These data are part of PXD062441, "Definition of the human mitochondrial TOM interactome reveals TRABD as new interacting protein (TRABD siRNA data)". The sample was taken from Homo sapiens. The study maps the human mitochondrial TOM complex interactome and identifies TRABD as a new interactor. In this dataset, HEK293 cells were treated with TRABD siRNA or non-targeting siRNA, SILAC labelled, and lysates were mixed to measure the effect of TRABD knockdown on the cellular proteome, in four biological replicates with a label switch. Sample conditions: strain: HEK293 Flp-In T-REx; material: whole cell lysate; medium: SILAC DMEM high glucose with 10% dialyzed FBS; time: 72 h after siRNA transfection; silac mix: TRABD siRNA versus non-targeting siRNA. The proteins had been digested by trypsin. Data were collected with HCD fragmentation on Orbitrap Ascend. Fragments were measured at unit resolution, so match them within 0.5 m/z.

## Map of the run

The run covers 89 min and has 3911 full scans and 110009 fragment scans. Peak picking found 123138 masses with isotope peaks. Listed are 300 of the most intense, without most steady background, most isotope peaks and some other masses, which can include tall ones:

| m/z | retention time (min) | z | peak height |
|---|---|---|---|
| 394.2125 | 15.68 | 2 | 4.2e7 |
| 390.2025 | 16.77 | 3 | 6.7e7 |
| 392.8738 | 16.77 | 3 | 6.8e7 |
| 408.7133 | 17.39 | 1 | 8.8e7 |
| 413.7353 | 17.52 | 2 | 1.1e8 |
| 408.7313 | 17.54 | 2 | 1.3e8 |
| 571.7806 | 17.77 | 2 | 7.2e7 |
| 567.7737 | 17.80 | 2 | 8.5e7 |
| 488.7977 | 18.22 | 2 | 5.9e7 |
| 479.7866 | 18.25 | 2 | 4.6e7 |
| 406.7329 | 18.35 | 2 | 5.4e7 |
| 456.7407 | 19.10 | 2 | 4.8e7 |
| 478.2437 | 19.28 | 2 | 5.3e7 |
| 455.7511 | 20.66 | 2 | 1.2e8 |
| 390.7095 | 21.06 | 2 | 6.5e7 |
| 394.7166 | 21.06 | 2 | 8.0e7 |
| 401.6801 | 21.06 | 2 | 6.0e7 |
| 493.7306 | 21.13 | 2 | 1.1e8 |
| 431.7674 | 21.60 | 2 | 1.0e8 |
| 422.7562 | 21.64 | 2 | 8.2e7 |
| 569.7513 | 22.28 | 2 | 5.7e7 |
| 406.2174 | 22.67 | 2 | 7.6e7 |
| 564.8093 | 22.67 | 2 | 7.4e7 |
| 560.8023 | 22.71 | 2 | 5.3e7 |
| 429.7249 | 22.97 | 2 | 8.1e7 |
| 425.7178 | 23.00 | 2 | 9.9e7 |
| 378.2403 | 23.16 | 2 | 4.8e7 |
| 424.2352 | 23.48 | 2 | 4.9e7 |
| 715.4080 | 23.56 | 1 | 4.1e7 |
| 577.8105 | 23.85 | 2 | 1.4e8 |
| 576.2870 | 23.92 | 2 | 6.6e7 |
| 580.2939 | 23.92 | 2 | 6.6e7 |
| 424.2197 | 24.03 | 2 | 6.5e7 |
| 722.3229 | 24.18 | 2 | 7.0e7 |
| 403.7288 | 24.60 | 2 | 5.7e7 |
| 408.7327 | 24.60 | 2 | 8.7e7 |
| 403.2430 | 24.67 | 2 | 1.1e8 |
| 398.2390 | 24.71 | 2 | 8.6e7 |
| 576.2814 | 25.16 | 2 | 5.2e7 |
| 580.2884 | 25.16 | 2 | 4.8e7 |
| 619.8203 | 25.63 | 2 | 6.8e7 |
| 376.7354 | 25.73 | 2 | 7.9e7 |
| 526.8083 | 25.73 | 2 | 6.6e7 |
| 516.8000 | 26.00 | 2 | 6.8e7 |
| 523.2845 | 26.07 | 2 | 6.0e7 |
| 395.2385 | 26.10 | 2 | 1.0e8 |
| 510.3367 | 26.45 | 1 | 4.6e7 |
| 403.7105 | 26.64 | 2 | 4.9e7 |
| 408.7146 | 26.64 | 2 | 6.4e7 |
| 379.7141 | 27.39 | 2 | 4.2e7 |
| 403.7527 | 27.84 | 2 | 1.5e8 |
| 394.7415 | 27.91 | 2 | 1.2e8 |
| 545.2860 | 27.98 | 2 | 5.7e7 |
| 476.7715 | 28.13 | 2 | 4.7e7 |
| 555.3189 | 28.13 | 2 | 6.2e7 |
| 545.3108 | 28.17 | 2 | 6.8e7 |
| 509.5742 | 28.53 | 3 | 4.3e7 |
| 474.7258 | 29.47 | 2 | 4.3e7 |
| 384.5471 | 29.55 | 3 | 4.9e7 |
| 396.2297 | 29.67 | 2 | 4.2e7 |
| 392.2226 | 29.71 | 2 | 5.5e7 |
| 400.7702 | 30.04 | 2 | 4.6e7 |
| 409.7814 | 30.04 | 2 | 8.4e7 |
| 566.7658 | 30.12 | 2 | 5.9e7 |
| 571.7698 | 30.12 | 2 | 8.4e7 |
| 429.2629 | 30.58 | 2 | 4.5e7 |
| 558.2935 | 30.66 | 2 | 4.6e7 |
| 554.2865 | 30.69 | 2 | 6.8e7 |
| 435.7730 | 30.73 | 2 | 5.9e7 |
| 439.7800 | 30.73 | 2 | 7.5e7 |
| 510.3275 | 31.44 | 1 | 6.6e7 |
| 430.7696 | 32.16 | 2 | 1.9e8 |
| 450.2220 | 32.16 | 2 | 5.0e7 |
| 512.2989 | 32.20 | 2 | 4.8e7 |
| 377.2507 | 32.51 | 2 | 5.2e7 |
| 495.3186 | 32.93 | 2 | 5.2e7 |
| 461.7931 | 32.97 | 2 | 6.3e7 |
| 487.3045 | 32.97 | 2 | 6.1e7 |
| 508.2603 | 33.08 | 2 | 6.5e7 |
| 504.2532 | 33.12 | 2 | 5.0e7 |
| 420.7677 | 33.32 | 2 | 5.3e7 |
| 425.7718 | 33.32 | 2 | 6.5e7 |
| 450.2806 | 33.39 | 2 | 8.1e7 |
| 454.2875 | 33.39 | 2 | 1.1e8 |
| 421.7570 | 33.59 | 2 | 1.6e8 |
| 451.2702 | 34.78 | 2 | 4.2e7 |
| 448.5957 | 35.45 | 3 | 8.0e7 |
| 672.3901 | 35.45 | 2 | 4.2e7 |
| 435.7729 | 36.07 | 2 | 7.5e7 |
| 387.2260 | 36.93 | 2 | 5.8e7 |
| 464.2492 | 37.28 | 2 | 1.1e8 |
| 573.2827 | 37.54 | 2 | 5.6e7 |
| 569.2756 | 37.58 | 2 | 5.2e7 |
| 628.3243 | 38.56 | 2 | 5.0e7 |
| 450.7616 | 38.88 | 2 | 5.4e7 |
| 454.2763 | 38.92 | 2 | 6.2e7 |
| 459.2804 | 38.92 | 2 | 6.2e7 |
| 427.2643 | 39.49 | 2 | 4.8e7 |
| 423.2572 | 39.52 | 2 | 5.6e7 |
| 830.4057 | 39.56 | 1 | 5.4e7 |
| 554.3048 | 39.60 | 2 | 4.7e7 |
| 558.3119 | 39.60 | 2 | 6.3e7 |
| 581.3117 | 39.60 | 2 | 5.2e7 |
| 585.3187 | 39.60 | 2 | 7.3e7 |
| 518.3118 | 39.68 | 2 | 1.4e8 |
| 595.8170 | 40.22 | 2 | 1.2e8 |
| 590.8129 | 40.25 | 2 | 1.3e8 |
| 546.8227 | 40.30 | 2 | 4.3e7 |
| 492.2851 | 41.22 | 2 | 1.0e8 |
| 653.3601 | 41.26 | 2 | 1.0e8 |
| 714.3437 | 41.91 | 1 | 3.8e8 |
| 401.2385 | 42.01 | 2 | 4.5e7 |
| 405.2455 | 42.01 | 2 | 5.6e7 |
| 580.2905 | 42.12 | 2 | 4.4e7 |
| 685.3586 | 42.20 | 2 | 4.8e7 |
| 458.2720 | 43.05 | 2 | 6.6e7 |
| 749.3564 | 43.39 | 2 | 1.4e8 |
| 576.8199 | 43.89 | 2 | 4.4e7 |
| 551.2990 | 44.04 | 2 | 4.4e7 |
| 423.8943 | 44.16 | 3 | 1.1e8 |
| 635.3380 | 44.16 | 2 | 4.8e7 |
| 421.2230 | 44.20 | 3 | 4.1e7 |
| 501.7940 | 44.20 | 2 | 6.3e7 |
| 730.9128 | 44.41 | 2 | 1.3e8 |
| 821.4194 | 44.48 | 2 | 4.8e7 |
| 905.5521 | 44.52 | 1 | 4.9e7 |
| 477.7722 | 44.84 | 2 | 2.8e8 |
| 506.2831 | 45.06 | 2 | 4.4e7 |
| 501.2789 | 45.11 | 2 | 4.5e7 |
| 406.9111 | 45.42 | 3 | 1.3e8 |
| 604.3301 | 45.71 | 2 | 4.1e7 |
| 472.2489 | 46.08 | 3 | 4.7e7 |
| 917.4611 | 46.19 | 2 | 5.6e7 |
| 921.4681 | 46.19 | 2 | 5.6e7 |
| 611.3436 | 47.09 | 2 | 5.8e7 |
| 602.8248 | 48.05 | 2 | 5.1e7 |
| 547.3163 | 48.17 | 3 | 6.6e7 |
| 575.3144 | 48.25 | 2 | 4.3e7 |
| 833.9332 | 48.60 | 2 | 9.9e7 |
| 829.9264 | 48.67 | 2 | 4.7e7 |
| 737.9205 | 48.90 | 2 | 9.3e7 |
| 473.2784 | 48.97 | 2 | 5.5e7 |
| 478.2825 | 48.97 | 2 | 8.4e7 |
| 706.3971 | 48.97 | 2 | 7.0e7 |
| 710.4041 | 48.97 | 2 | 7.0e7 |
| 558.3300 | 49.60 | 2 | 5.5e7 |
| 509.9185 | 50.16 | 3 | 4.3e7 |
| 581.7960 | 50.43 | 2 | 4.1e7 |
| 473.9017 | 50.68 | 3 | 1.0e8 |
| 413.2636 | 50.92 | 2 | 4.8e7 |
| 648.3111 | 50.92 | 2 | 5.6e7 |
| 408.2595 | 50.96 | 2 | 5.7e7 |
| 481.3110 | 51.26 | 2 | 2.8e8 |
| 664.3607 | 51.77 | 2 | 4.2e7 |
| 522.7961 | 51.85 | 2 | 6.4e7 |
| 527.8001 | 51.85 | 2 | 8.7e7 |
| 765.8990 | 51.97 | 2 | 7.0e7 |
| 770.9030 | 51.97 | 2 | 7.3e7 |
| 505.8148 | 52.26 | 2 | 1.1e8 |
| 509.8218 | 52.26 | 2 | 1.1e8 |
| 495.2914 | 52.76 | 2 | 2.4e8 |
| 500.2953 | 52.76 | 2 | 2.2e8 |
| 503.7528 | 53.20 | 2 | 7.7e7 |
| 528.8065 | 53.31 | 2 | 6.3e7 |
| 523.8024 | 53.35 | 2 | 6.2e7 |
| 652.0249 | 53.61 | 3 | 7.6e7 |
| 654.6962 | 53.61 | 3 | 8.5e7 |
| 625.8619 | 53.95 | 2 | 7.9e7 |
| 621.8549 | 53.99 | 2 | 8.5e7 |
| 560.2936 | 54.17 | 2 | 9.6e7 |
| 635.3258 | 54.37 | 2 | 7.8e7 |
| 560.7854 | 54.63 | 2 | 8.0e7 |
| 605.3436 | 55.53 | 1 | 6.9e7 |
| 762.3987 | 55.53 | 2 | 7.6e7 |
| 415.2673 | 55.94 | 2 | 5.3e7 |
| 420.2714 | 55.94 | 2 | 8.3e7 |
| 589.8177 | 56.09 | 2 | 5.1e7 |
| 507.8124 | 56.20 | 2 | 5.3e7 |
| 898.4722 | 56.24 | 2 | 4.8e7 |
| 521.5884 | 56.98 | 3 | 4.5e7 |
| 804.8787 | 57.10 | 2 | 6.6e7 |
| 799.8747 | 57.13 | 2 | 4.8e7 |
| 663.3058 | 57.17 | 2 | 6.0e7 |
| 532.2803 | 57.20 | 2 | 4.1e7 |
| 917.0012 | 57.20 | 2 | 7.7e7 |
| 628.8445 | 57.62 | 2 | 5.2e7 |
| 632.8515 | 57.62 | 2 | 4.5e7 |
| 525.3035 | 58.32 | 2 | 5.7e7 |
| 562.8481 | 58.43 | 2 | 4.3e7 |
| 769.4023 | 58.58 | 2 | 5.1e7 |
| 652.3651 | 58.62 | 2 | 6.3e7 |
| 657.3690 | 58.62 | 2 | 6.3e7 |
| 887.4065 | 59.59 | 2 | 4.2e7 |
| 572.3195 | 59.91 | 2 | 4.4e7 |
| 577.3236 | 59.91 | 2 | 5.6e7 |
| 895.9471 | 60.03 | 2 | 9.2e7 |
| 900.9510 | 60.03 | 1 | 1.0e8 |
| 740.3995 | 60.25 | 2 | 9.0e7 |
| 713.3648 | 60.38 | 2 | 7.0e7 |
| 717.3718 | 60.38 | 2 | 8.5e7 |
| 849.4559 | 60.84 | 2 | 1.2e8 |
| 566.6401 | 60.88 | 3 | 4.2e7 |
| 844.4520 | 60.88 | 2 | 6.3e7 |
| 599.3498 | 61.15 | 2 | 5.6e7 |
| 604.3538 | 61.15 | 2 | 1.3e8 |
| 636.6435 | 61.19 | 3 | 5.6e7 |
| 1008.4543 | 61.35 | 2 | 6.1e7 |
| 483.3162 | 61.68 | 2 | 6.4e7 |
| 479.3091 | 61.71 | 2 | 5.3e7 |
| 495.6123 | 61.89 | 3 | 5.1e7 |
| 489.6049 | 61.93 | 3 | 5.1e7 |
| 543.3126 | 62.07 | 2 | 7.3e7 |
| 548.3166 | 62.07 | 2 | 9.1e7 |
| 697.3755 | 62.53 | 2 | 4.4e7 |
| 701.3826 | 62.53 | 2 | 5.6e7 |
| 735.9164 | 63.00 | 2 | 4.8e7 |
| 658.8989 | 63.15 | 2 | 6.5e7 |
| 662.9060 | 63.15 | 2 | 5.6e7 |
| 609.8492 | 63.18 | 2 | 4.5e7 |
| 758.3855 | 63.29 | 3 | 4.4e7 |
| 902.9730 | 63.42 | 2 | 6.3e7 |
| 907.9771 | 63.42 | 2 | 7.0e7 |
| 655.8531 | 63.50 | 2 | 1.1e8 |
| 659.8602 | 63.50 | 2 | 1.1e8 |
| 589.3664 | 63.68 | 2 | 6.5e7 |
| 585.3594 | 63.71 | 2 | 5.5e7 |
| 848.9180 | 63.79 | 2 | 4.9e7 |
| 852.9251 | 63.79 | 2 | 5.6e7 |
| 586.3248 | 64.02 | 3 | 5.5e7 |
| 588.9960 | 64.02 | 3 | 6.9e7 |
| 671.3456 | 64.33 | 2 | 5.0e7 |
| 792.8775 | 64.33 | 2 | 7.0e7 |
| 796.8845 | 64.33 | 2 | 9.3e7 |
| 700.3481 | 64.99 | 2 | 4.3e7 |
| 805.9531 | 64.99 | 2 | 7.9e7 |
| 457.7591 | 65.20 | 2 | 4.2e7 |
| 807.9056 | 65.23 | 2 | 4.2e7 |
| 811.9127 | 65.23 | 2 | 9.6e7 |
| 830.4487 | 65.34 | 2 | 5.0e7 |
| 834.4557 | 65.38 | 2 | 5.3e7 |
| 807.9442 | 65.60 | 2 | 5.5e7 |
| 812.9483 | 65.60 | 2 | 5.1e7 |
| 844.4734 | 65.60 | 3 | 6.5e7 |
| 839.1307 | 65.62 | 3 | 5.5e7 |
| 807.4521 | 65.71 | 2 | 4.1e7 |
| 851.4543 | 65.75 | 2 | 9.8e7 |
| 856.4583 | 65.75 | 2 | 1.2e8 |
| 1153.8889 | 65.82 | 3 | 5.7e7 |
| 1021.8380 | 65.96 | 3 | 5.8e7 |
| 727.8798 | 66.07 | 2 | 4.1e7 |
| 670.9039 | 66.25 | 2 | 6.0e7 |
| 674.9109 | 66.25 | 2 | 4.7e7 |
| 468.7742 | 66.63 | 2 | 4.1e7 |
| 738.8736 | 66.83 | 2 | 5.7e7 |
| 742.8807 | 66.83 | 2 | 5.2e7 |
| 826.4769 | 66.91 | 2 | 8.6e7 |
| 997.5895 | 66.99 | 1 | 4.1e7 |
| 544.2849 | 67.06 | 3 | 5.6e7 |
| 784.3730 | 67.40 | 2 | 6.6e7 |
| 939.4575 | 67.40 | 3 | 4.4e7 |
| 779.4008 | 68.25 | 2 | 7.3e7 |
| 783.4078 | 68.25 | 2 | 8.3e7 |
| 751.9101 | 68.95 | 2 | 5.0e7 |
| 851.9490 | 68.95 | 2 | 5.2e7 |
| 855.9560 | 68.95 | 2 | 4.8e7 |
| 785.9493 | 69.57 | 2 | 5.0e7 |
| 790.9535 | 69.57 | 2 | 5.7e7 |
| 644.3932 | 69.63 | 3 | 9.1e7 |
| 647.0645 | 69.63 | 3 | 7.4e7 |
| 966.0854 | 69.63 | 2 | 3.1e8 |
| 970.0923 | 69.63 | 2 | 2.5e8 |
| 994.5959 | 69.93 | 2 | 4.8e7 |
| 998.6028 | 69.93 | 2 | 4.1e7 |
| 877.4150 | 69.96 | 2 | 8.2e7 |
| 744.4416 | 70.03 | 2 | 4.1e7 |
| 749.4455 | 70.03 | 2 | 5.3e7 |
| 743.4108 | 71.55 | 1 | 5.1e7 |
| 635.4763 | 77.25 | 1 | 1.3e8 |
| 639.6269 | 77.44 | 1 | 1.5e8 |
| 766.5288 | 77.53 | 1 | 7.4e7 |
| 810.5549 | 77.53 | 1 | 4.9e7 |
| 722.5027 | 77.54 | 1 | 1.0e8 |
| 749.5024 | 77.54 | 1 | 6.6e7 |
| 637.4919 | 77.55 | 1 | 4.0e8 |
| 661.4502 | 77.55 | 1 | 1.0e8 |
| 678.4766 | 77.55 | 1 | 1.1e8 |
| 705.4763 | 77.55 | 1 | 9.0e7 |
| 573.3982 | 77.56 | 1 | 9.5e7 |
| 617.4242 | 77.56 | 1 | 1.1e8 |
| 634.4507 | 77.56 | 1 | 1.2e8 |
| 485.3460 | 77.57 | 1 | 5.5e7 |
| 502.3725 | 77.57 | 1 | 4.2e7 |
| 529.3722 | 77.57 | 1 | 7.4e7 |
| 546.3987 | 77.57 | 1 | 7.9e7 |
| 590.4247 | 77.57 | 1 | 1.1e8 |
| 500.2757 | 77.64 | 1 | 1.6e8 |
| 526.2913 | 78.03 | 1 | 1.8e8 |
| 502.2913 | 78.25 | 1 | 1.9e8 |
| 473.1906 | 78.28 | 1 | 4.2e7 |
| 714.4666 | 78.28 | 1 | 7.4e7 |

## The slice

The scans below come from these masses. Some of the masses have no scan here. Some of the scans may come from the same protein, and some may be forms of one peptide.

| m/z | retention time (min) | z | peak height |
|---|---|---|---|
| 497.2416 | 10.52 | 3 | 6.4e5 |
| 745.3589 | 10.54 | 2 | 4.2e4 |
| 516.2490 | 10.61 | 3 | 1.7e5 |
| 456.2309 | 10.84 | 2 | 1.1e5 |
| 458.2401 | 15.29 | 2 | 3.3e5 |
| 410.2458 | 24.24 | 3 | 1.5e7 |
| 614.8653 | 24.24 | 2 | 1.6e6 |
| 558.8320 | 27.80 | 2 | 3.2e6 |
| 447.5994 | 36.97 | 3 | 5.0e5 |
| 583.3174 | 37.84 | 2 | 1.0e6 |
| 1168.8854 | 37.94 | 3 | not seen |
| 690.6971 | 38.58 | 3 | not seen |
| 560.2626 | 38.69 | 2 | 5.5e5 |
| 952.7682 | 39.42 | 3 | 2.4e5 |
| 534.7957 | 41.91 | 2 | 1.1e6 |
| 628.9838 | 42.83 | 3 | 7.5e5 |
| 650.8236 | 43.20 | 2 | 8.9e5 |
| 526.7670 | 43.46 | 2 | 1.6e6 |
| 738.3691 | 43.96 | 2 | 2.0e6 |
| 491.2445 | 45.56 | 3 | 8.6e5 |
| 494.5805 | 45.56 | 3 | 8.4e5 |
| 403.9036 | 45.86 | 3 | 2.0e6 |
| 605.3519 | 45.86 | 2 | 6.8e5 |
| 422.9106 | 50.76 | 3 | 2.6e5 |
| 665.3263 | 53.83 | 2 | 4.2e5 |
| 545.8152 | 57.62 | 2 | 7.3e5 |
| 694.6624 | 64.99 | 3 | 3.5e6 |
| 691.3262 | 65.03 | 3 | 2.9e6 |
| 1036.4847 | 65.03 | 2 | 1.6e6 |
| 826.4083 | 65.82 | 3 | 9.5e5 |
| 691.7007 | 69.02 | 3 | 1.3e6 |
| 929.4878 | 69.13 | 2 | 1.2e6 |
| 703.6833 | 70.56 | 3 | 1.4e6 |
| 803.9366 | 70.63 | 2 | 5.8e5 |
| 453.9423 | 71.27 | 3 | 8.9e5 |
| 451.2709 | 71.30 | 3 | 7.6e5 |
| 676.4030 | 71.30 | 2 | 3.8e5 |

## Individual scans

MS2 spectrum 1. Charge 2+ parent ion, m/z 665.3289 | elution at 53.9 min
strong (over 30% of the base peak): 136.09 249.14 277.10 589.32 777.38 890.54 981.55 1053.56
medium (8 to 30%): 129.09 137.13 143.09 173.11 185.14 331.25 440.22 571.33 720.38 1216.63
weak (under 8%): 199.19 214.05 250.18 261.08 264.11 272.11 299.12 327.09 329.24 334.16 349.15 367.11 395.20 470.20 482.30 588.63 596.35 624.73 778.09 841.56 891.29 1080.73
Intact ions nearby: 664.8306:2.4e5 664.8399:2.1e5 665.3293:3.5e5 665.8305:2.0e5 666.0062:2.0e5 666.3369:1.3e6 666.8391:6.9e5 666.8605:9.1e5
Suggested sequence: LYYLGMPYGSR(+10) [99%]
Interpreted peaks: y1 +R(+10) at 185.14, y2 +S at 272.11, y3 +G at 329.24, y5 +PY at 589.32, y6 +M at 720.38, y7 +G at 777.38, y8 +L at 890.54, y9 +Y at 1053.56, y10 +Y at 1216.63, b2 +LY at 277.10, b3 +Y at 440.22, y5-H2O at 571.33, a2 at 249.14, immonium Y at 136.09

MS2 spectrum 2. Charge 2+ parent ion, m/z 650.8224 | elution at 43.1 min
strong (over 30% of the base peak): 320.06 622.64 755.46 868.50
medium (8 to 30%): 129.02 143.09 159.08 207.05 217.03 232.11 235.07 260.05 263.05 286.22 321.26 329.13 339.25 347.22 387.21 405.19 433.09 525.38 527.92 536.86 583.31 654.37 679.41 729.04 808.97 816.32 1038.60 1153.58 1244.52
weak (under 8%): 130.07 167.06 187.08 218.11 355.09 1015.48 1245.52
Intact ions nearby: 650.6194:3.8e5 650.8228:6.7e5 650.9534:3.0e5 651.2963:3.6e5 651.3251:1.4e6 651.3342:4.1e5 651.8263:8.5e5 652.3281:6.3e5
Suggested sequence: FDGILTEGEGPR(+10) [99%]
Interpreted peaks: y3 +GPR(+10) at 339.25, y5 +GE at 525.38, y6 +E at 654.37, y7 +T at 755.46, y8 +L at 868.50, y10 +GI at 1038.60, y11 +D at 1153.58, b2 +FD at 263.05, b3 +G at 320.06, y1-H2O at 167.06, a2 at 235.07, a4 at 405.19

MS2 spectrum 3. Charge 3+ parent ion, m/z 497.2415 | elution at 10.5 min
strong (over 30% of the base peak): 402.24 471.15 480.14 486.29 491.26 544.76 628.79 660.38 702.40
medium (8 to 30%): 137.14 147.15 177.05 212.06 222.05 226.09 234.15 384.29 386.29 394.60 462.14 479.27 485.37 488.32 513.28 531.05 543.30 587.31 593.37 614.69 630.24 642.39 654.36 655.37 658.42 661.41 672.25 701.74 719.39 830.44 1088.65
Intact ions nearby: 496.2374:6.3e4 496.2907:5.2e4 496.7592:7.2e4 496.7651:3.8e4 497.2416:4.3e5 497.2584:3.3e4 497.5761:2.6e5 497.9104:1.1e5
Suggested sequence: AREETDKEEPASK [99%]
Interpreted peaks: y1 +K at 147.15, y2 +S at 234.15, y4 +PA at 402.24, y6 +EE at 660.38, y7^2 +K at 394.60, b4 at 486.29, b5 +T at 587.31, b6 +D at 702.40, b7 +K at 830.44, b8^2 +E at 480.14, b9 +E at 1088.65, b9^2 at 544.76, b10^2 +P at 593.37, b11^2 +A at 628.79, b12^2 +S at 672.25, y4-H2O at 384.29, y5-H2O at 513.28, p-H2O^3 at 491.26

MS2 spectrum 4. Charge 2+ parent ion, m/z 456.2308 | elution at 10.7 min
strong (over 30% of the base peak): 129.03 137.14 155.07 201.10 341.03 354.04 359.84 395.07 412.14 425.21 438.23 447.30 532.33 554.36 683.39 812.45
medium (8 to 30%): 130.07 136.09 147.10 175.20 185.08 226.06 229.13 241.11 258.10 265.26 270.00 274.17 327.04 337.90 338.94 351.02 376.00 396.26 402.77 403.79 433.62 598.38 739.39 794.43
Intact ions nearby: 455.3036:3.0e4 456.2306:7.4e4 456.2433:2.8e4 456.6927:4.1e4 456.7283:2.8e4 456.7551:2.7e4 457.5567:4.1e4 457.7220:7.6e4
Suggested sequence: VEEEAAQK(+8) [99%]
Interpreted peaks: y1 +K(+8) at 155.07, y3 +AQ at 354.04, y4 +A at 425.21, y5 +E at 554.36, y6 +E at 683.39, y7 +E at 812.45, b2 +VE at 229.13, y1-H2O at 137.14, y2-H2O at 265.26, y7-H2O at 794.43, b7-H2O at 739.39, a2 at 201.10, p-H2O^2 at 447.30

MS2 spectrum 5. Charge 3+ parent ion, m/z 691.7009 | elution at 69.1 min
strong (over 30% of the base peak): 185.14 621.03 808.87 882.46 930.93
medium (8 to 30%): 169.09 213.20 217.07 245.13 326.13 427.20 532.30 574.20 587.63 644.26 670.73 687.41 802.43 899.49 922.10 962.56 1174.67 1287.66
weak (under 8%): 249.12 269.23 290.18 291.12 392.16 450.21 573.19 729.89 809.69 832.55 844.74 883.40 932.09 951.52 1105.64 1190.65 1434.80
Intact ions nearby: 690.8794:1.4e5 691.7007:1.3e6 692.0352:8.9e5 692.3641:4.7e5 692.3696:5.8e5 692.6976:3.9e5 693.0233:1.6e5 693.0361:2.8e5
Suggested sequence: VLPFFER(+10)PDFQLFTGNK(+8) [99%]
Interpreted peaks: y2 +NK(+8) at 269.23, y3 +G at 326.13, y4 +T at 427.20, y5 +F at 574.20, y6 +L at 687.41, y8 +FQ at 962.56, y10 +PD at 1174.67, y10^2 at 587.63, y11^2 +R(+10) at 670.73, y13^2 +FE at 808.87, y14^2 +F at 882.46, y15^2 +P at 930.93, b2 +VL at 213.20, b7 at 899.49, b7^2 at 450.21, y15-H2O^2 at 922.10, a2 at 185.14, y15^3 or b10-H2O^2 at 621.03

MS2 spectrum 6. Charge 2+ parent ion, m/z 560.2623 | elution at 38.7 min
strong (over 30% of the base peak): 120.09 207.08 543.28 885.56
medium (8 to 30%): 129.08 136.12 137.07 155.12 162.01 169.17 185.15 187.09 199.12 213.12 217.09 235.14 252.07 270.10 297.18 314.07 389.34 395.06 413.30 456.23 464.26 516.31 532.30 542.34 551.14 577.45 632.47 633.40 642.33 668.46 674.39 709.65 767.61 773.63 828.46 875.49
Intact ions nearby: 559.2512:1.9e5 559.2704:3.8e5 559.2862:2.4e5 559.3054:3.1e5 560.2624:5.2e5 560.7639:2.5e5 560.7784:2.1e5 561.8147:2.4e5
Suggested sequence: SFGGEVSWDK(+8) [99%]
Interpreted peaks: y1 +K(+8) at 155.12, y2 +D at 270.10, y3 +W at 456.23, y4 +S at 543.28, y5 +V at 642.33, y7 +GE at 828.46, y8 +G at 885.56, b2 +SF at 235.14, y1-H2O at 137.07, b2-H2O at 217.09, a2 at 207.08, p-H2O^2 at 551.14, immonium F at 120.09

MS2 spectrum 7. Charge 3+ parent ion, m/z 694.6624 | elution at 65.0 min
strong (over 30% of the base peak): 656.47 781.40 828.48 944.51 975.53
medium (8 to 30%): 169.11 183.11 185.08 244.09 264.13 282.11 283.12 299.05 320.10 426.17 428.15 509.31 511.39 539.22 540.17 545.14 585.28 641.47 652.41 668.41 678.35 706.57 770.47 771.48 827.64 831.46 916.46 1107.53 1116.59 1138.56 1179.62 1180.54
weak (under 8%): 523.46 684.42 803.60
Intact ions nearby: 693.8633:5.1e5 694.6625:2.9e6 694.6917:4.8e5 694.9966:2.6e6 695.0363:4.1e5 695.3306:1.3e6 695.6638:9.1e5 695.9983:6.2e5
Suggested sequence: IC(cam)HQIEYYFGDFNLPR(+10) [99%]
Interpreted peaks: y1 +R(+10) at 185.08, y2 +P at 282.11, y4 +NL at 509.31, y6 +DF at 771.48, y7 +G at 828.48, y8 +F at 975.53, y9 +Y at 1138.56, b4 at 539.22, b5 +I at 652.41, b6 +E at 781.40, b7 +Y at 944.51, b8 +Y at 1107.53, y2-H2O at 264.13, y13-H2O^2 at 827.64, a7 at 916.46, y5 or b10^2 at 656.47

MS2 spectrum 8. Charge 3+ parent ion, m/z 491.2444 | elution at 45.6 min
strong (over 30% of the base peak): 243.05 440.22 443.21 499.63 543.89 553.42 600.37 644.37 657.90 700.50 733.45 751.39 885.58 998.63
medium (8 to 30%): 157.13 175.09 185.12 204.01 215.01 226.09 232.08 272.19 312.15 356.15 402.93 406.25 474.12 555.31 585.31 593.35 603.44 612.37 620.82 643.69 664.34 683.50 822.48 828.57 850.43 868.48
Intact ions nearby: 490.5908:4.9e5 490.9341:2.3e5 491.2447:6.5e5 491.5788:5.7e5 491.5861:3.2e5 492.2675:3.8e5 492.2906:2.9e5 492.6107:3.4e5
Suggested sequence: AC(cam)NQLGQFLQHR [99%]
Interpreted peaks: y1 +R at 175.09, y2 +H at 312.15, y3 +Q at 440.22, y4 +L at 553.42, y5 +F at 700.50, y6 +Q at 828.57, y7 +G at 885.58, y7^2 at 443.21, y8 +L at 998.63, y8^2 at 499.63, y10^2 +NQ at 620.82, b2 +AC(cam) at 232.08, b4 +NQ at 474.12, b6 +LG at 644.37, y5-NH3 at 683.50, y7-NH3 at 868.48

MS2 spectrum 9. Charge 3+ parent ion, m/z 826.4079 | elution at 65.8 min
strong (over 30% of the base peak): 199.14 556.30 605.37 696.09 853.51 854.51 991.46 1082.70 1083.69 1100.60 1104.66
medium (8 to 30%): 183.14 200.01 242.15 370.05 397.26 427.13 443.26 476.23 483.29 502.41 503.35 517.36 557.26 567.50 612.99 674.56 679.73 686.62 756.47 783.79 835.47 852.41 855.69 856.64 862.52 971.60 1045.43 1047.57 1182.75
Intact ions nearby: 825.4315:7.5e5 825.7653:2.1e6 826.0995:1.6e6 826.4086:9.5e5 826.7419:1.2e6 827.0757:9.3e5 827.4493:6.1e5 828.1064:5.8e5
Suggested sequence: LQQLFNHTMFILEQEEYQR(+10) [99%]
Interpreted peaks: y3 +YQR(+10) at 476.23, y4 +E at 605.37, y6 +QE at 862.52, y7 +E at 991.46, y8 +L at 1104.66, y18^2 at 1182.75, b2 +LQ at 242.15, b3 +Q at 370.05, b4 +L at 483.29

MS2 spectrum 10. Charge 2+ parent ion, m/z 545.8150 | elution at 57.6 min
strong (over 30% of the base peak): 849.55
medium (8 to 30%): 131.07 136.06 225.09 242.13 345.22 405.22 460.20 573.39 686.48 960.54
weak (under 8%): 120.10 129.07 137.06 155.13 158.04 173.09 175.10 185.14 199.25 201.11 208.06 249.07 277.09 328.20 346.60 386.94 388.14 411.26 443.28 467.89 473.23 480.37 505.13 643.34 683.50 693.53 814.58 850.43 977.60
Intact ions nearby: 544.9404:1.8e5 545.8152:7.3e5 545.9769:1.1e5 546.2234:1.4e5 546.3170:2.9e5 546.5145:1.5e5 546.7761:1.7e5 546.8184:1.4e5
Suggested sequence: LQYLIDLGR [99%]
Interpreted peaks: y1 +R at 175.10, y3 +LG at 345.22, y4 +D at 460.20, y5 +I at 573.39, y6 +L at 686.48, y7 +Y at 849.55, y8 +Q at 977.60, b2 +LQ at 242.13, b3 +Y at 405.22, y1-NH3 at 158.04, y3-NH3 at 328.20, y4-NH3 at 443.28, y8-NH3 at 960.54, b2-NH3 at 225.09, immonium Y at 136.06, y7 M+1 at 850.43

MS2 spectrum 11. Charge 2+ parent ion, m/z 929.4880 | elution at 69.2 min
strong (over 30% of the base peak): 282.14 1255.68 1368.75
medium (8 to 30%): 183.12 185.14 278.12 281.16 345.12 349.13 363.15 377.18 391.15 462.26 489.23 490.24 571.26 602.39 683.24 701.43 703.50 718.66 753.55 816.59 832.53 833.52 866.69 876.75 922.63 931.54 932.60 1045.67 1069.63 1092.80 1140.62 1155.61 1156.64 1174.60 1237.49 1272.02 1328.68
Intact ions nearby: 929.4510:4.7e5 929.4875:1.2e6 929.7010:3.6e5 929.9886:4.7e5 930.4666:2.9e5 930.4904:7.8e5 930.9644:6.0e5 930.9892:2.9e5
Suggested sequence: VGGYILGEFGNLIAGDPR(+10) [90%]
Interpreted peaks: y1 +R(+10) at 185.14, y2 +P at 282.14, y9 at 922.63, y10 +F at 1069.63, y12 +GE at 1255.68, y13 +L at 1368.75, b4 at 377.18, b5 +I at 490.24, a4 at 349.13, a5 at 462.26

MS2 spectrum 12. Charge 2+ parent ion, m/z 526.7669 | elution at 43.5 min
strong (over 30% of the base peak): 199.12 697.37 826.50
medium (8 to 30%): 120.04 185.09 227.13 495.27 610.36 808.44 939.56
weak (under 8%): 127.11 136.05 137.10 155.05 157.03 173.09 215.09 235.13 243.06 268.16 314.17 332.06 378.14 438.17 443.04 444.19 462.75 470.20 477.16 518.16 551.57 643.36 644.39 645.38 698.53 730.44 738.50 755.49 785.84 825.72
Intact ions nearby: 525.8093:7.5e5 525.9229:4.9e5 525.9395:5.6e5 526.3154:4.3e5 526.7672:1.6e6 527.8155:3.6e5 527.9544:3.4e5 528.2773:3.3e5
Suggested sequence: LLESDYFR(+10) [99%]
Interpreted peaks: y1 +R(+10) at 185.09, y2 +F at 332.06, y3 +Y at 495.27, y4 +D at 610.36, y5 +S at 697.37, y6 +E at 826.50, y7 +L at 939.56, y7^2 at 470.20, b2 +LL at 227.13, y2-H2O at 314.17, y6-H2O at 808.44, a2 at 199.12, immonium F at 120.04, immonium Y at 136.05, y5 M+1 at 698.53

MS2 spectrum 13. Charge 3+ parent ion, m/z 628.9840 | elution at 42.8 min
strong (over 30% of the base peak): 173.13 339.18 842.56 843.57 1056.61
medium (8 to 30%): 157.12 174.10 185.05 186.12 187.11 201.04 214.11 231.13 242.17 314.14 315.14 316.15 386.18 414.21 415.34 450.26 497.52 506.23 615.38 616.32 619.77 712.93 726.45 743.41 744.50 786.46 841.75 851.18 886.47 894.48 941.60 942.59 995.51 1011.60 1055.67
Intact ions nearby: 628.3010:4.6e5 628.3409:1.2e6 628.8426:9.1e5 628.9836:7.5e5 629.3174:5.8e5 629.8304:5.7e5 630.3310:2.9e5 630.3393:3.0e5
Suggested sequence: IAEFTTNLTEEEEK(+8)SK(+8) [90%]
Interpreted peaks: y2 +SK(+8) at 242.17, y7 at 894.48, y8 +T at 995.51, y12^2 at 712.93, y13^2 +F at 786.46, y14^2 +E at 851.18, y15^2 +A at 886.47, b2 +IA at 185.05, b3 +E at 314.14, a2 at 157.12

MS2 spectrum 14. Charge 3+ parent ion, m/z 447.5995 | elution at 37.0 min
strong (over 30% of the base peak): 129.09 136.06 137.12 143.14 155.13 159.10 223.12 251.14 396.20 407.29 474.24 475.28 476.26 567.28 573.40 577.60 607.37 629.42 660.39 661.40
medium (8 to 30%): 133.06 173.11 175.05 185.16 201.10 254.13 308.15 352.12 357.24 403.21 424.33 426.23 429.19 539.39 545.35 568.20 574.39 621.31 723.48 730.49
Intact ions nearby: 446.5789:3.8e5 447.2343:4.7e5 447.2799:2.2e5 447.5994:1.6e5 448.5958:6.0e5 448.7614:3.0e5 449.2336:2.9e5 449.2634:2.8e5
Suggested sequence: VSLANLK(+8)PNPGSK(+8) [99%]
Interpreted peaks: y1 +K(+8) at 155.13, y4 +PGS at 396.20, y6 +PN at 607.37, y8^2 +LK(+8) at 429.19, y12^2 at 621.31, y1-H2O at 137.12, a2 at 159.10

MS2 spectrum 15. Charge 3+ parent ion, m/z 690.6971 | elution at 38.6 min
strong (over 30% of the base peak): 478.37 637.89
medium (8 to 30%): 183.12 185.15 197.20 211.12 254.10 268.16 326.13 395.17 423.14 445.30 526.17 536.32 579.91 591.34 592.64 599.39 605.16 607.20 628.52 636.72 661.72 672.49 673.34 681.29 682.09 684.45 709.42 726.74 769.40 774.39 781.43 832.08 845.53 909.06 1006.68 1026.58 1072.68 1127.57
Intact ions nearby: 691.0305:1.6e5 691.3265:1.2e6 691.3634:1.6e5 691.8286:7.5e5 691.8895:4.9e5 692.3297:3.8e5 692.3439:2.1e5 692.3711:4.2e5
Suggested sequence: SPSK(+8)PLPEVTDEYK(+8)NDVK(+8) [90%]
Interpreted peaks: y8 at 1026.58, y9 +T at 1127.57, y14^2 at 832.08, b2 +SP at 185.15, b16^2 at 909.06, y2 or b3-H2O at 254.10, b13^2 or y12^2 at 726.74

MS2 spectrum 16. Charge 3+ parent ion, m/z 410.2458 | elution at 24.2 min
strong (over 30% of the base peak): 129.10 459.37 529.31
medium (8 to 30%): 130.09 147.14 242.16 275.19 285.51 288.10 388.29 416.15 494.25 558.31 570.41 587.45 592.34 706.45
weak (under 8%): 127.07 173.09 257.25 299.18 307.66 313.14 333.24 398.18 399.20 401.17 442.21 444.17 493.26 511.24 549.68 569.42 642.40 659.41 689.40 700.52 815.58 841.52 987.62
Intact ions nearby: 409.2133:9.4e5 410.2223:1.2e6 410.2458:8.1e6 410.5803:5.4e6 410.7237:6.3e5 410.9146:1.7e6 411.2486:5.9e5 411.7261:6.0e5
Suggested sequence: LKGDDLQAIKK [99%]
Interpreted peaks: y1 +K at 147.14, y2 +K at 275.19, y3 +I at 388.29, y4 +A at 459.37, y5 +Q at 587.45, y6 +L at 700.52, y7 +D at 815.58, y9 +GD at 987.62, y9^2 at 494.25, y10^2 +K at 558.31, b2 +LK at 242.16, b3 +G at 299.18, b5 +DD at 529.31, b6 +L at 642.40, b8 +QA at 841.52, y1-H2O at 129.10, y2-H2O at 257.25, y5-NH3 at 570.41, b5-H2O at 511.24

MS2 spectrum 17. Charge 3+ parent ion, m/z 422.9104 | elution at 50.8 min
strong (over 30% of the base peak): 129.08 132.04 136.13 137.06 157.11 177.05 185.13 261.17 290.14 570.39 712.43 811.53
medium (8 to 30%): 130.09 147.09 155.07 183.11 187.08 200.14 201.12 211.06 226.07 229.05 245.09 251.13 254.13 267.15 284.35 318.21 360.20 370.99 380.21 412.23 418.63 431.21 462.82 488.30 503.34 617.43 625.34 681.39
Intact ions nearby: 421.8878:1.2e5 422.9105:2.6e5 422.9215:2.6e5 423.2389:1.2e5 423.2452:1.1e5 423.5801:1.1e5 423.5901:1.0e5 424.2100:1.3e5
Suggested sequence: (cam)-FLLHEPIVNK [75%]; alternatively something unlisted [25%]
Interpreted peaks: y1 +K at 147.09, y2 +N at 261.17, y3 +V at 360.20, y5 +PI at 570.39, y7^2 +HE at 418.63, b2 +(cam)-FL at 318.21, b3 +L at 431.21, y1-H2O at 129.08, a1 at 177.05, a2 at 290.14

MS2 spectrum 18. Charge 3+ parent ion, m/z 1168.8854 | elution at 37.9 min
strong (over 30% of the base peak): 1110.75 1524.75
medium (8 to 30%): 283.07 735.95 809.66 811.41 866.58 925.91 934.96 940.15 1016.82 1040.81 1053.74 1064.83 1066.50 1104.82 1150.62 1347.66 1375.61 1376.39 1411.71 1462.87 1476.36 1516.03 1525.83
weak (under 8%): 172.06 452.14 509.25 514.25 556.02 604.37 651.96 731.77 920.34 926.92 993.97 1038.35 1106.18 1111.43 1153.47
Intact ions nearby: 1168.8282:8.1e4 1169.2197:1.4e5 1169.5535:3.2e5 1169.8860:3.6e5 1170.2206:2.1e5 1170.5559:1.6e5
Suggested sequence: SSPGQPEAGPEGAQER(+10)PSQAAPAVEAEGPGSSQAPR(+10) [90%]
Interpreted peaks: y8 at 809.66, y9 +G at 866.58, y11 +AE at 1066.50, y15 at 1462.87, y28^2 at 1376.39, y29^2 +A at 1411.71, y30^2 +E at 1476.36, y31^2 +P at 1524.75, y34^3 +PGQ at 1110.75, b9 at 811.41, b23^2 at 1106.18, y32-H2O^3 at 1053.74, y27^2 or y14-H2O at 1347.66, y31-H2O^2 or y16-H2O at 1516.03

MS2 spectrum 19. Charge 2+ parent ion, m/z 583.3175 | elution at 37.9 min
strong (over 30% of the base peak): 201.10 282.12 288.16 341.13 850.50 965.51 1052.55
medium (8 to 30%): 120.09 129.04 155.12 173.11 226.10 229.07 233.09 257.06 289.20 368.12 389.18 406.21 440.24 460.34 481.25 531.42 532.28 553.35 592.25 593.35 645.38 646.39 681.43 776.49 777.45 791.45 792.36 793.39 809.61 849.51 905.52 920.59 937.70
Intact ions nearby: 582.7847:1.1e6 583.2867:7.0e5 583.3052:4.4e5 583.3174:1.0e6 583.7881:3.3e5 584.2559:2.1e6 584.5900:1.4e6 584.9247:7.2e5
Suggested sequence: DLQQQLVDAK(+8) [99%]
Interpreted peaks: y1 +K(+8) at 155.12, y2 +A at 226.10, y3 +D at 341.13, y4 +V at 440.24, y5 +L at 553.35, y6 +Q at 681.43, b2 +DL at 229.07, y7-H2O at 791.45, a2 at 201.10

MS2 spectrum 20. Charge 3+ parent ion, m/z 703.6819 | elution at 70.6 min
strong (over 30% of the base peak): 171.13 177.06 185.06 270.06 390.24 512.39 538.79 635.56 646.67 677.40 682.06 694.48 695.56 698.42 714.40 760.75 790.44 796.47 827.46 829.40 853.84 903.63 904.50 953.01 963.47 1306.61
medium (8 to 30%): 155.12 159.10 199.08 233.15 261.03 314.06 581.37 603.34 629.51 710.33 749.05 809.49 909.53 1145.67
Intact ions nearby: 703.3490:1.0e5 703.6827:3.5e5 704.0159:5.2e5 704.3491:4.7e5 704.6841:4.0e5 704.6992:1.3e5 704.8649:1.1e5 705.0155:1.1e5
Suggested sequence: GFPTDATLDDIK(+8)EWLEDK(+8) [99%]
Interpreted peaks: y1 +K(+8) at 155.12, y2 +D at 270.06, y4 +LE at 512.39, y5 +W at 698.42, y6 +E at 827.46, y7 +K(+8) at 963.47, y8^2 +I at 538.79, y10 +DD at 1306.61, y11^2 +L at 710.33, y12^2 +T at 760.75, y13^2 +A at 796.47, y14^2 +D at 853.84, y15^2 +T at 904.50, y15^3 at 603.34, y16^2 +P at 953.01, y6-H2O at 809.49, a2 at 177.06, immonium W at 159.10

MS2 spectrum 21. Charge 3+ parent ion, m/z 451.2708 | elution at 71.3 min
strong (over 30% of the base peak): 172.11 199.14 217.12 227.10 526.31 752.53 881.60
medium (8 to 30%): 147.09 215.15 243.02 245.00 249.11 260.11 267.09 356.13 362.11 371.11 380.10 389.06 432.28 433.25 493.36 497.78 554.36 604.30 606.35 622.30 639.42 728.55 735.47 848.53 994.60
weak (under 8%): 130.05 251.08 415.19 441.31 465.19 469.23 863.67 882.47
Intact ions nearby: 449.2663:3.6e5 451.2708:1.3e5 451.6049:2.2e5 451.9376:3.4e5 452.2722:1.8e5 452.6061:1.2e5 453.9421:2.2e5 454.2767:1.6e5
Suggested sequence: MLLLEILHEIK [99%]
Interpreted peaks: y1 +K at 147.09, y2 +I at 260.11, y4 +HE at 526.31, y5 +L at 639.42, y6 +I at 752.53, y7 +E at 881.60, y7^2 at 441.31, y8 +L at 994.60, y8^2 at 497.78, y9^2 +L at 554.36, b2 +ML at 245.00, y1-NH3 at 130.05, y6-NH3 at 735.47, y7-H2O^2 at 432.28, b2-H2O at 227.10, a2 at 217.12, y7 M+1 at 882.47

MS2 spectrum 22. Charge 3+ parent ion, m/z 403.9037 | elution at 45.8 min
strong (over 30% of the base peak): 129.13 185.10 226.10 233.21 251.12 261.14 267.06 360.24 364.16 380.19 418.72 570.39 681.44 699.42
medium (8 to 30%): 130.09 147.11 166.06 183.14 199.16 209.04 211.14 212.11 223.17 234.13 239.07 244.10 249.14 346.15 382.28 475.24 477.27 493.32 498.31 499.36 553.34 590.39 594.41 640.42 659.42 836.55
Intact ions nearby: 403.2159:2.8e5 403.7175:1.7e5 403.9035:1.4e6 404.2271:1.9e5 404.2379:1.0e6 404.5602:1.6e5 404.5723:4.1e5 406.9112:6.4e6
Suggested sequence: FLLHEPIVNK [99%]
Interpreted peaks: y1 +K at 147.11, y3 +VN at 360.24, y5 +PI at 570.39, y6 +E at 699.42, y7 +H at 836.55, y7^2 at 418.72, b5 at 640.42, y1-H2O at 129.13, y5-NH3 at 553.34, b4-H2O at 493.32, a2 at 233.21, y2-NH3 or b2-NH3 at 244.10, y2 or b2 at 261.14, y8^2 or b8^2 at 475.24

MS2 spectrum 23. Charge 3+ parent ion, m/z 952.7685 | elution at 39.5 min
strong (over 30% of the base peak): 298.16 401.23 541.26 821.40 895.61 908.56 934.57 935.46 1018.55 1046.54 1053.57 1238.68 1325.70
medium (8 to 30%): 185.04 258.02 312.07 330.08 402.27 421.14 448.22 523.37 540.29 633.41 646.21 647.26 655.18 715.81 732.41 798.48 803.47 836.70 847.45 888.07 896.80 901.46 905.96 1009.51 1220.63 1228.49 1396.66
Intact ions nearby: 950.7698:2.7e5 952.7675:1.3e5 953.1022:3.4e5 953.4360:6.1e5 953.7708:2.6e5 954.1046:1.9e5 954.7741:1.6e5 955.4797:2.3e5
Suggested sequence: VTEAPC(cam)YPGAPSTEASGQTGPQEPTSAR(+10) [90%]
Interpreted peaks: y1 +R(+10) at 185.04, y5 at 541.26, y7 +QE at 798.48, y8 +P at 895.61, y8^2 at 448.22, y10 +TG at 1053.57, y12 +GQ at 1238.68, y13 +S at 1325.70, y14 +A at 1396.66, y18^2 at 905.96, y21^2 +PGA at 1018.55, y24^2 +PC(cam)Y at 1228.49, b4 at 401.23, b7 +PC(cam)Y at 821.40, b10 +PGA at 1046.54, y5-H2O at 523.37, y12-H2O at 1220.63, y21-H2O^2 at 1009.51, b7-H2O at 803.47, b8-NH3 at 901.46, y8 M+1 at 896.80

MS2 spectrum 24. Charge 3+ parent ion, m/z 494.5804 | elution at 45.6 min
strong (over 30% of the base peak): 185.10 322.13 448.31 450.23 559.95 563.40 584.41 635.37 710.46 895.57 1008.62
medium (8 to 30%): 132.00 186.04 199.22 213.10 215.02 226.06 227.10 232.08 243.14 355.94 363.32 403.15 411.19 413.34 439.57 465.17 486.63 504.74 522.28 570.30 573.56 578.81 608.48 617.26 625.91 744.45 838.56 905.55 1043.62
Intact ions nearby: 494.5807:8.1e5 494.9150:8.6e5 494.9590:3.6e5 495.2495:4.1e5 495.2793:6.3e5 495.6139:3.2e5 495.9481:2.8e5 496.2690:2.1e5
Compared with scan 8, this peptide measures about 10.01 Da heavier. The peaks in common include scan 8's b2. Shifted by that mass: scan 8's y1 to 185.10, y2 to 322.13, y3 to 450.23, y4 to 563.40, y5 to 710.46.
Suggested sequence: AC(cam)NQLGQFLQHR(+10) [99%]
Interpreted peaks: y1 +R(+10) at 185.10, y2 +H at 322.13, y3 +Q at 450.23, y4 +L at 563.40, y5 +F at 710.46, y5^2 at 355.94, y6 +Q at 838.56, y7 +G at 895.57, y7^2 at 448.31, y8 +L at 1008.62, y8^2 at 504.74, y10^2 +NQ at 625.91, b2 +AC(cam) at 232.08, b5-NH3 at 570.30

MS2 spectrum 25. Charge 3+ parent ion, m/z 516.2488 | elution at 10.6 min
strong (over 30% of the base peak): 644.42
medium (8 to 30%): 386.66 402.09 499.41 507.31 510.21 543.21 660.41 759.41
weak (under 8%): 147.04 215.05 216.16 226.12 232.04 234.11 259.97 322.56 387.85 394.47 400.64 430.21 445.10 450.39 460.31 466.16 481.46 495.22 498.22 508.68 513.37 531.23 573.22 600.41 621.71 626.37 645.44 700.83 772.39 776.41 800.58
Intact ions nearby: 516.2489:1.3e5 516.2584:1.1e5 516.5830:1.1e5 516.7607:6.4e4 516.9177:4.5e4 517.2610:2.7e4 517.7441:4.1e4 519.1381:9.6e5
Relative to scan 3, this peptide measures about 57.02 Da heavier. Recurring here: that scan's y1, y2, y4 and y6. Shifted by that mass: that scan's b4 to 543.21, b5 to 644.42, b6 to 759.41.
Suggested sequence: (cam)-AREETDKEEPASK [70%]; alternatively something unlisted [30%]
Interpreted peaks: y1 +K at 147.04, y2 +S at 234.11, y4 +PA at 402.09, y5 +E at 531.23, y6 +E at 660.41, b4 at 543.21, b5 +T at 644.42, b6 +D at 759.41, y2-H2O at 216.16, y5-H2O at 513.37, b5-H2O at 626.37, p-H2O^3 at 510.21, b5 M+1 at 645.44

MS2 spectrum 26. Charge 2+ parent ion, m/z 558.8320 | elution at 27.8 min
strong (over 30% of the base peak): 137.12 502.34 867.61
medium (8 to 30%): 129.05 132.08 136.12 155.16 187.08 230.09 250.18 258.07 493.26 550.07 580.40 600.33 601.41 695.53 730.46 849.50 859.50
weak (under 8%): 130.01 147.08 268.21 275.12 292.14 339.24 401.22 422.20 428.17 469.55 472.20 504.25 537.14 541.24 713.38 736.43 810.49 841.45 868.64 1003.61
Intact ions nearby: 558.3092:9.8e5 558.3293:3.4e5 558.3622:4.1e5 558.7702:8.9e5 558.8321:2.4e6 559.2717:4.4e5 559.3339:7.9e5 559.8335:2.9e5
Suggested sequence: LK(+8)GDDLQAIK(+8) [99%]
Interpreted peaks: y1 +K(+8) at 155.16, y2 +I at 268.21, y3 +A at 339.24, y5 +LQ at 580.40, y6 +D at 695.53, y7 +D at 810.49, y8 +G at 867.61, y9 +K(+8) at 1003.61, y9^2 at 502.34, b2 +LK(+8) at 250.18, b4 +GD at 422.20, b8 at 849.50, y1-H2O at 137.12, p-H2O^2 at 550.07, y8 M+1 at 868.64

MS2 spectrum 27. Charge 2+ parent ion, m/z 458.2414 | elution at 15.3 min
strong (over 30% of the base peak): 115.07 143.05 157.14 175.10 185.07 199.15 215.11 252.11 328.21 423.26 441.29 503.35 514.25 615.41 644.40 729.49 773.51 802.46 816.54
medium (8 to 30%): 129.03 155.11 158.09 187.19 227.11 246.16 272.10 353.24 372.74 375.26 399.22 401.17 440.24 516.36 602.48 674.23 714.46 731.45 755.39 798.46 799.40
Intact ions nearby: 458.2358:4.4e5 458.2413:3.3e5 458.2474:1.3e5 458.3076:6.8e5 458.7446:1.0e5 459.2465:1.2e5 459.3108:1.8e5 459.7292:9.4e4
Suggested sequence: VSNTLESR(+10) [99%]
Interpreted peaks: y1 +R(+10) at 185.07, y2 +S at 272.10, y3 +E at 401.17, y4 +L at 514.25, y5 +T at 615.41, y6 +N at 729.49, y7 +S at 816.54, b2 +VS at 187.19, b6 at 644.40, b7 +S at 731.45, y7-H2O at 798.46, b7-NH3 at 714.46

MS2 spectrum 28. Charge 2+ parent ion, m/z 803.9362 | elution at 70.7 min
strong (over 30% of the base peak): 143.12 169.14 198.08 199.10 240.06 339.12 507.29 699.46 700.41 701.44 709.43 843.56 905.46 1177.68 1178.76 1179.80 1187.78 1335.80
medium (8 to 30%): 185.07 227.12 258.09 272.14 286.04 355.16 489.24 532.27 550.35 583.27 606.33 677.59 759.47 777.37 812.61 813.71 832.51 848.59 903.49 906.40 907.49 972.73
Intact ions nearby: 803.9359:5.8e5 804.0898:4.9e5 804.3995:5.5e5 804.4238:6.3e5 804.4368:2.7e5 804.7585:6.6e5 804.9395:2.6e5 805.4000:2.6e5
Suggested sequence: no peptide assigned

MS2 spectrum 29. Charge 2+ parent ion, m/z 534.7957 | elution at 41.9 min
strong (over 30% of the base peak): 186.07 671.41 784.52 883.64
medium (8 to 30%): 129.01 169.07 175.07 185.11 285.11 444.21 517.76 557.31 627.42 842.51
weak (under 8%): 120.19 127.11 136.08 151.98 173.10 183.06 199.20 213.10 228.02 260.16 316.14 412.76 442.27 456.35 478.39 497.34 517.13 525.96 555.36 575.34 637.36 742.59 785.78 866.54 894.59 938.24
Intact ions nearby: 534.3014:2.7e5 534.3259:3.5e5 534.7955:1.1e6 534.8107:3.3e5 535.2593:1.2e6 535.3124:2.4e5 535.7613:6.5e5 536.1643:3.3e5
Suggested sequence: GQVLNIQMR(+10) [99%]
Interpreted peaks: y1 +R(+10) at 185.11, y2 +M at 316.14, y3 +Q at 444.21, y4 +I at 557.31, y5 +N at 671.41, y6 +L at 784.52, y7 +V at 883.64, y7^2 at 442.27, b2 +GQ at 186.07, b3 +V at 285.11, b2-NH3 at 169.07, p-H2O^2 at 525.96

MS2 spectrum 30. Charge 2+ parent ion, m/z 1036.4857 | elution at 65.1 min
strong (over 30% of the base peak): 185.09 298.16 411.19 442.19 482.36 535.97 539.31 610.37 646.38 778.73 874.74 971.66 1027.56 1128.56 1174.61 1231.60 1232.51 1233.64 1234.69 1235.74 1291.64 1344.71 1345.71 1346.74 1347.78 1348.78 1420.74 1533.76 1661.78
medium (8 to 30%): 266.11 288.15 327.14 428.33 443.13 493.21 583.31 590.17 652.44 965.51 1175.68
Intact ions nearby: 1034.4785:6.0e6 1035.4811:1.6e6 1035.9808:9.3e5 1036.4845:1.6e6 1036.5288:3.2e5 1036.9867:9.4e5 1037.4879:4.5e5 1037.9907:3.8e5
Relative to scan 7, the neutral mass is about 10.01 Da lighter. Recurring here: scan 7's b4 and b5. Shifted by that mass: scan 7's y8 to 965.51, y9 to 1128.56.
Suggested sequence: IC(cam)HQIEYYFGDFNLPR [90%]
Interpreted peaks: y5 at 646.38, y8 +FGD at 965.51, y9 +Y at 1128.56, y10 +Y at 1291.64, y11 +E at 1420.74, y12 +I at 1533.76, y13 +Q at 1661.78, b3 +IC(cam)H at 411.19, b4 +Q at 539.31, b5 +I at 652.44, p-H2O^2 at 1027.56

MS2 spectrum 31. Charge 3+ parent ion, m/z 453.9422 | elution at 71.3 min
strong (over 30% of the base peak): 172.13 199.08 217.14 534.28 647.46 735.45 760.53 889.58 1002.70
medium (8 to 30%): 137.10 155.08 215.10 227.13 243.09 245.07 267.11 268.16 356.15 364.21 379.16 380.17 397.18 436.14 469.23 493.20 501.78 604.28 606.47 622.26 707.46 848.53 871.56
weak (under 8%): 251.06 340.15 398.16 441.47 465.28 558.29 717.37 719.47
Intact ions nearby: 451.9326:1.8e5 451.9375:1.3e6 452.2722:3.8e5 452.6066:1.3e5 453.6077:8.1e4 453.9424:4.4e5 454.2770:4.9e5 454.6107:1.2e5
Compared with scan 21, the neutral mass is about 8.01 Da heavier. Shared peaks include scan 21's b2. Moved by the same mass: that scan's y1 to 155.08, y4 to 534.28, y5 to 647.46, y6 to 760.53, y7 to 889.58.
Suggested sequence: MLLLEILHEIK(+8) [99%]
Interpreted peaks: y1 +K(+8) at 155.08, y3 +EI at 397.18, y3^2 at 199.08, y4 +H at 534.28, y5 +L at 647.46, y6 +I at 760.53, y7 +E at 889.58, y8 +L at 1002.70, y8^2 at 501.78, y9^2 +L at 558.29, b2 +ML at 245.07, y1-H2O at 137.10, y2-NH3 at 251.06, y3-H2O at 379.16, y3-NH3 at 380.17, y7-H2O at 871.56, b2-H2O at 227.13, b3-H2O at 340.15, a2 at 217.14

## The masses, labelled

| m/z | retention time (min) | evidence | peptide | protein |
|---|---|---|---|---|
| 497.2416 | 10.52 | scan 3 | AREETDKEEPASK | SSB |
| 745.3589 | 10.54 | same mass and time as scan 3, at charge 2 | AREETDKEEPASK | SSB |
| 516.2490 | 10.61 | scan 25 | (cam)-AREETDKEEPASK (uncertain) | SSB, if the peptide is right |
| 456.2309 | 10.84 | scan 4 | VEEEAAQK(+8) | MYH9 |
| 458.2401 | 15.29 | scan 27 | VSNTLESR(+10) | ATP6V1E1 (or a close relative) |
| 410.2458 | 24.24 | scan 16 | LKGDDLQAIKK | HNRNPC |
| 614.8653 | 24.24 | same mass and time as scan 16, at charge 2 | LKGDDLQAIKK | HNRNPC |
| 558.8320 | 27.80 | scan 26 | LK(+8)GDDLQAIK(+8) | HNRNPC (or a close relative) |
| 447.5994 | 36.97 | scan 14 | VSLANLK(+8)PNPGSK(+8) | MRPL15 |
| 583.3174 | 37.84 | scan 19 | DLQQQLVDAK(+8) | TXLNA |
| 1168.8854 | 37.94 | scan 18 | SSPGQPEAGPEGAQER(+10)PSQAAPAVEAEGPGSSQAPR(+10) | TXLNA |
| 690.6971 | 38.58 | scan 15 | SPSK(+8)PLPEVTDEYK(+8)NDVK(+8) | SSB |
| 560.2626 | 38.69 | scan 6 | SFGGEVSWDK(+8) | PES1 |
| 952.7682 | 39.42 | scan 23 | VTEAPC(cam)YPGAPSTEASGQTGPQEPTSAR(+10) | TXLNA |
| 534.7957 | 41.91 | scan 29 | GQVLNIQMR(+10) | SSB |
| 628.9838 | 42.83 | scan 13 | IAEFTTNLTEEEEK(+8)SK(+8) | MYH9 |
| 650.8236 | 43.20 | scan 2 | FDGILTEGEGPR(+10) | ERO1A |
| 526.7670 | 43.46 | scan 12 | LLESDYFR(+10) | ERO1A |
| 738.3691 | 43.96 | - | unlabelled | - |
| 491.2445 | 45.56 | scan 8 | AC(cam)NQLGQFLQHR | AP2A1 (or a close relative) |
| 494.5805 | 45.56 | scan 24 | AC(cam)NQLGQFLQHR(+10) | AP2A1 (or a close relative) |
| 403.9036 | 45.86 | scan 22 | FLLHEPIVNK | PES1 |
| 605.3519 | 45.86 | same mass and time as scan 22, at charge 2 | FLLHEPIVNK | PES1 |
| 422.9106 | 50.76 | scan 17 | (cam)-FLLHEPIVNK (uncertain) | PES1, if the peptide is right |
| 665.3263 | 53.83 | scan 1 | LYYLGMPYGSR(+10) | DPP9 |
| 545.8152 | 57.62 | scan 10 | LQYLIDLGR | MRPL15 |
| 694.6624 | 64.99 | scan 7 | IC(cam)HQIEYYFGDFNLPR(+10) | SSB |
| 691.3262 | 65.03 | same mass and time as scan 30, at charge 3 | IC(cam)HQIEYYFGDFNLPR | SSB |
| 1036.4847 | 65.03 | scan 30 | IC(cam)HQIEYYFGDFNLPR | SSB |
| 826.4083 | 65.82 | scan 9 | LQQLFNHTMFILEQEEYQR(+10) | MYH9 (or a close relative) |
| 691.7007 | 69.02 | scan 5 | VLPFFER(+10)PDFQLFTGNK(+8) | ERO1A |
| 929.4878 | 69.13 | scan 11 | VGGYILGEFGNLIAGDPR(+10) | AP2A1 (or a close relative) |
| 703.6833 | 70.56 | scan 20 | GFPTDATLDDIK(+8)EWLEDK(+8) | SSB |
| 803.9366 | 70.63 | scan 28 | unlabelled | - |
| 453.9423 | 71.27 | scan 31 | MLLLEILHEIK(+8) | ERO1A |
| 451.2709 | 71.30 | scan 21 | MLLLEILHEIK | ERO1A |
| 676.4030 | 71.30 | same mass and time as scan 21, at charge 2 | MLLLEILHEIK | ERO1A |

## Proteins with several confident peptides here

- Scans 2, 5, 12, 21 and 31: 4 peptides of ERO1-like protein alpha (ERO1A, Q96HE7). These scans cover residues 68-75, 288-299, 318-334 and 342-352 of its 468 residues.
- Scans 3, 7, 15, 20, 29 and 30: 5 peptides of Lupus La protein (SSB, P05455). These scans cover residues 17-32, 92-109, 117-143 and 385-397 of its 408 residues. Scan 25 may belong here too.
- Scans 4, 9 and 13: 3 peptides of Myosin-9 (MYH9, P35579). These scans cover residues 476-494, 1001-1016 and 1092-1099 of its 1960 residues. 1 of the peptides could also come from a close relative.
- Scans 6 and 22: 2 peptides of Pescadillo homolog (PES1, O00541). These scans cover residues 72-81 and 349-358 of its 588 residues. Scan 17 may belong here too.
- Scans 8, 11 and 24: 2 peptides of AP-2 complex subunit alpha-1 (AP2A1, O95782). These scans cover residues 330-341 and 499-516 of its 977 residues. Each could also come from a close relative.
- Scans 10 and 14: 2 peptides of Large ribosomal subunit protein uL15m (MRPL15, Q9P015). These scans cover residues 22-34 and 101-109 of its 296 residues.
- Scans 16 and 26: 2 peptides of Heterogeneous nuclear ribonucleoproteins C1/C2 (HNRNPC, P07910). These scans cover residues 188-198 of its 306 residues. 1 of the peptides could also come from a close relative.
- Scans 18, 19 and 23: 3 peptides of Alpha-taxilin (TXLNA, P40222). These scans cover residues 18-53, 331-340 and 518-545 of its 546 residues.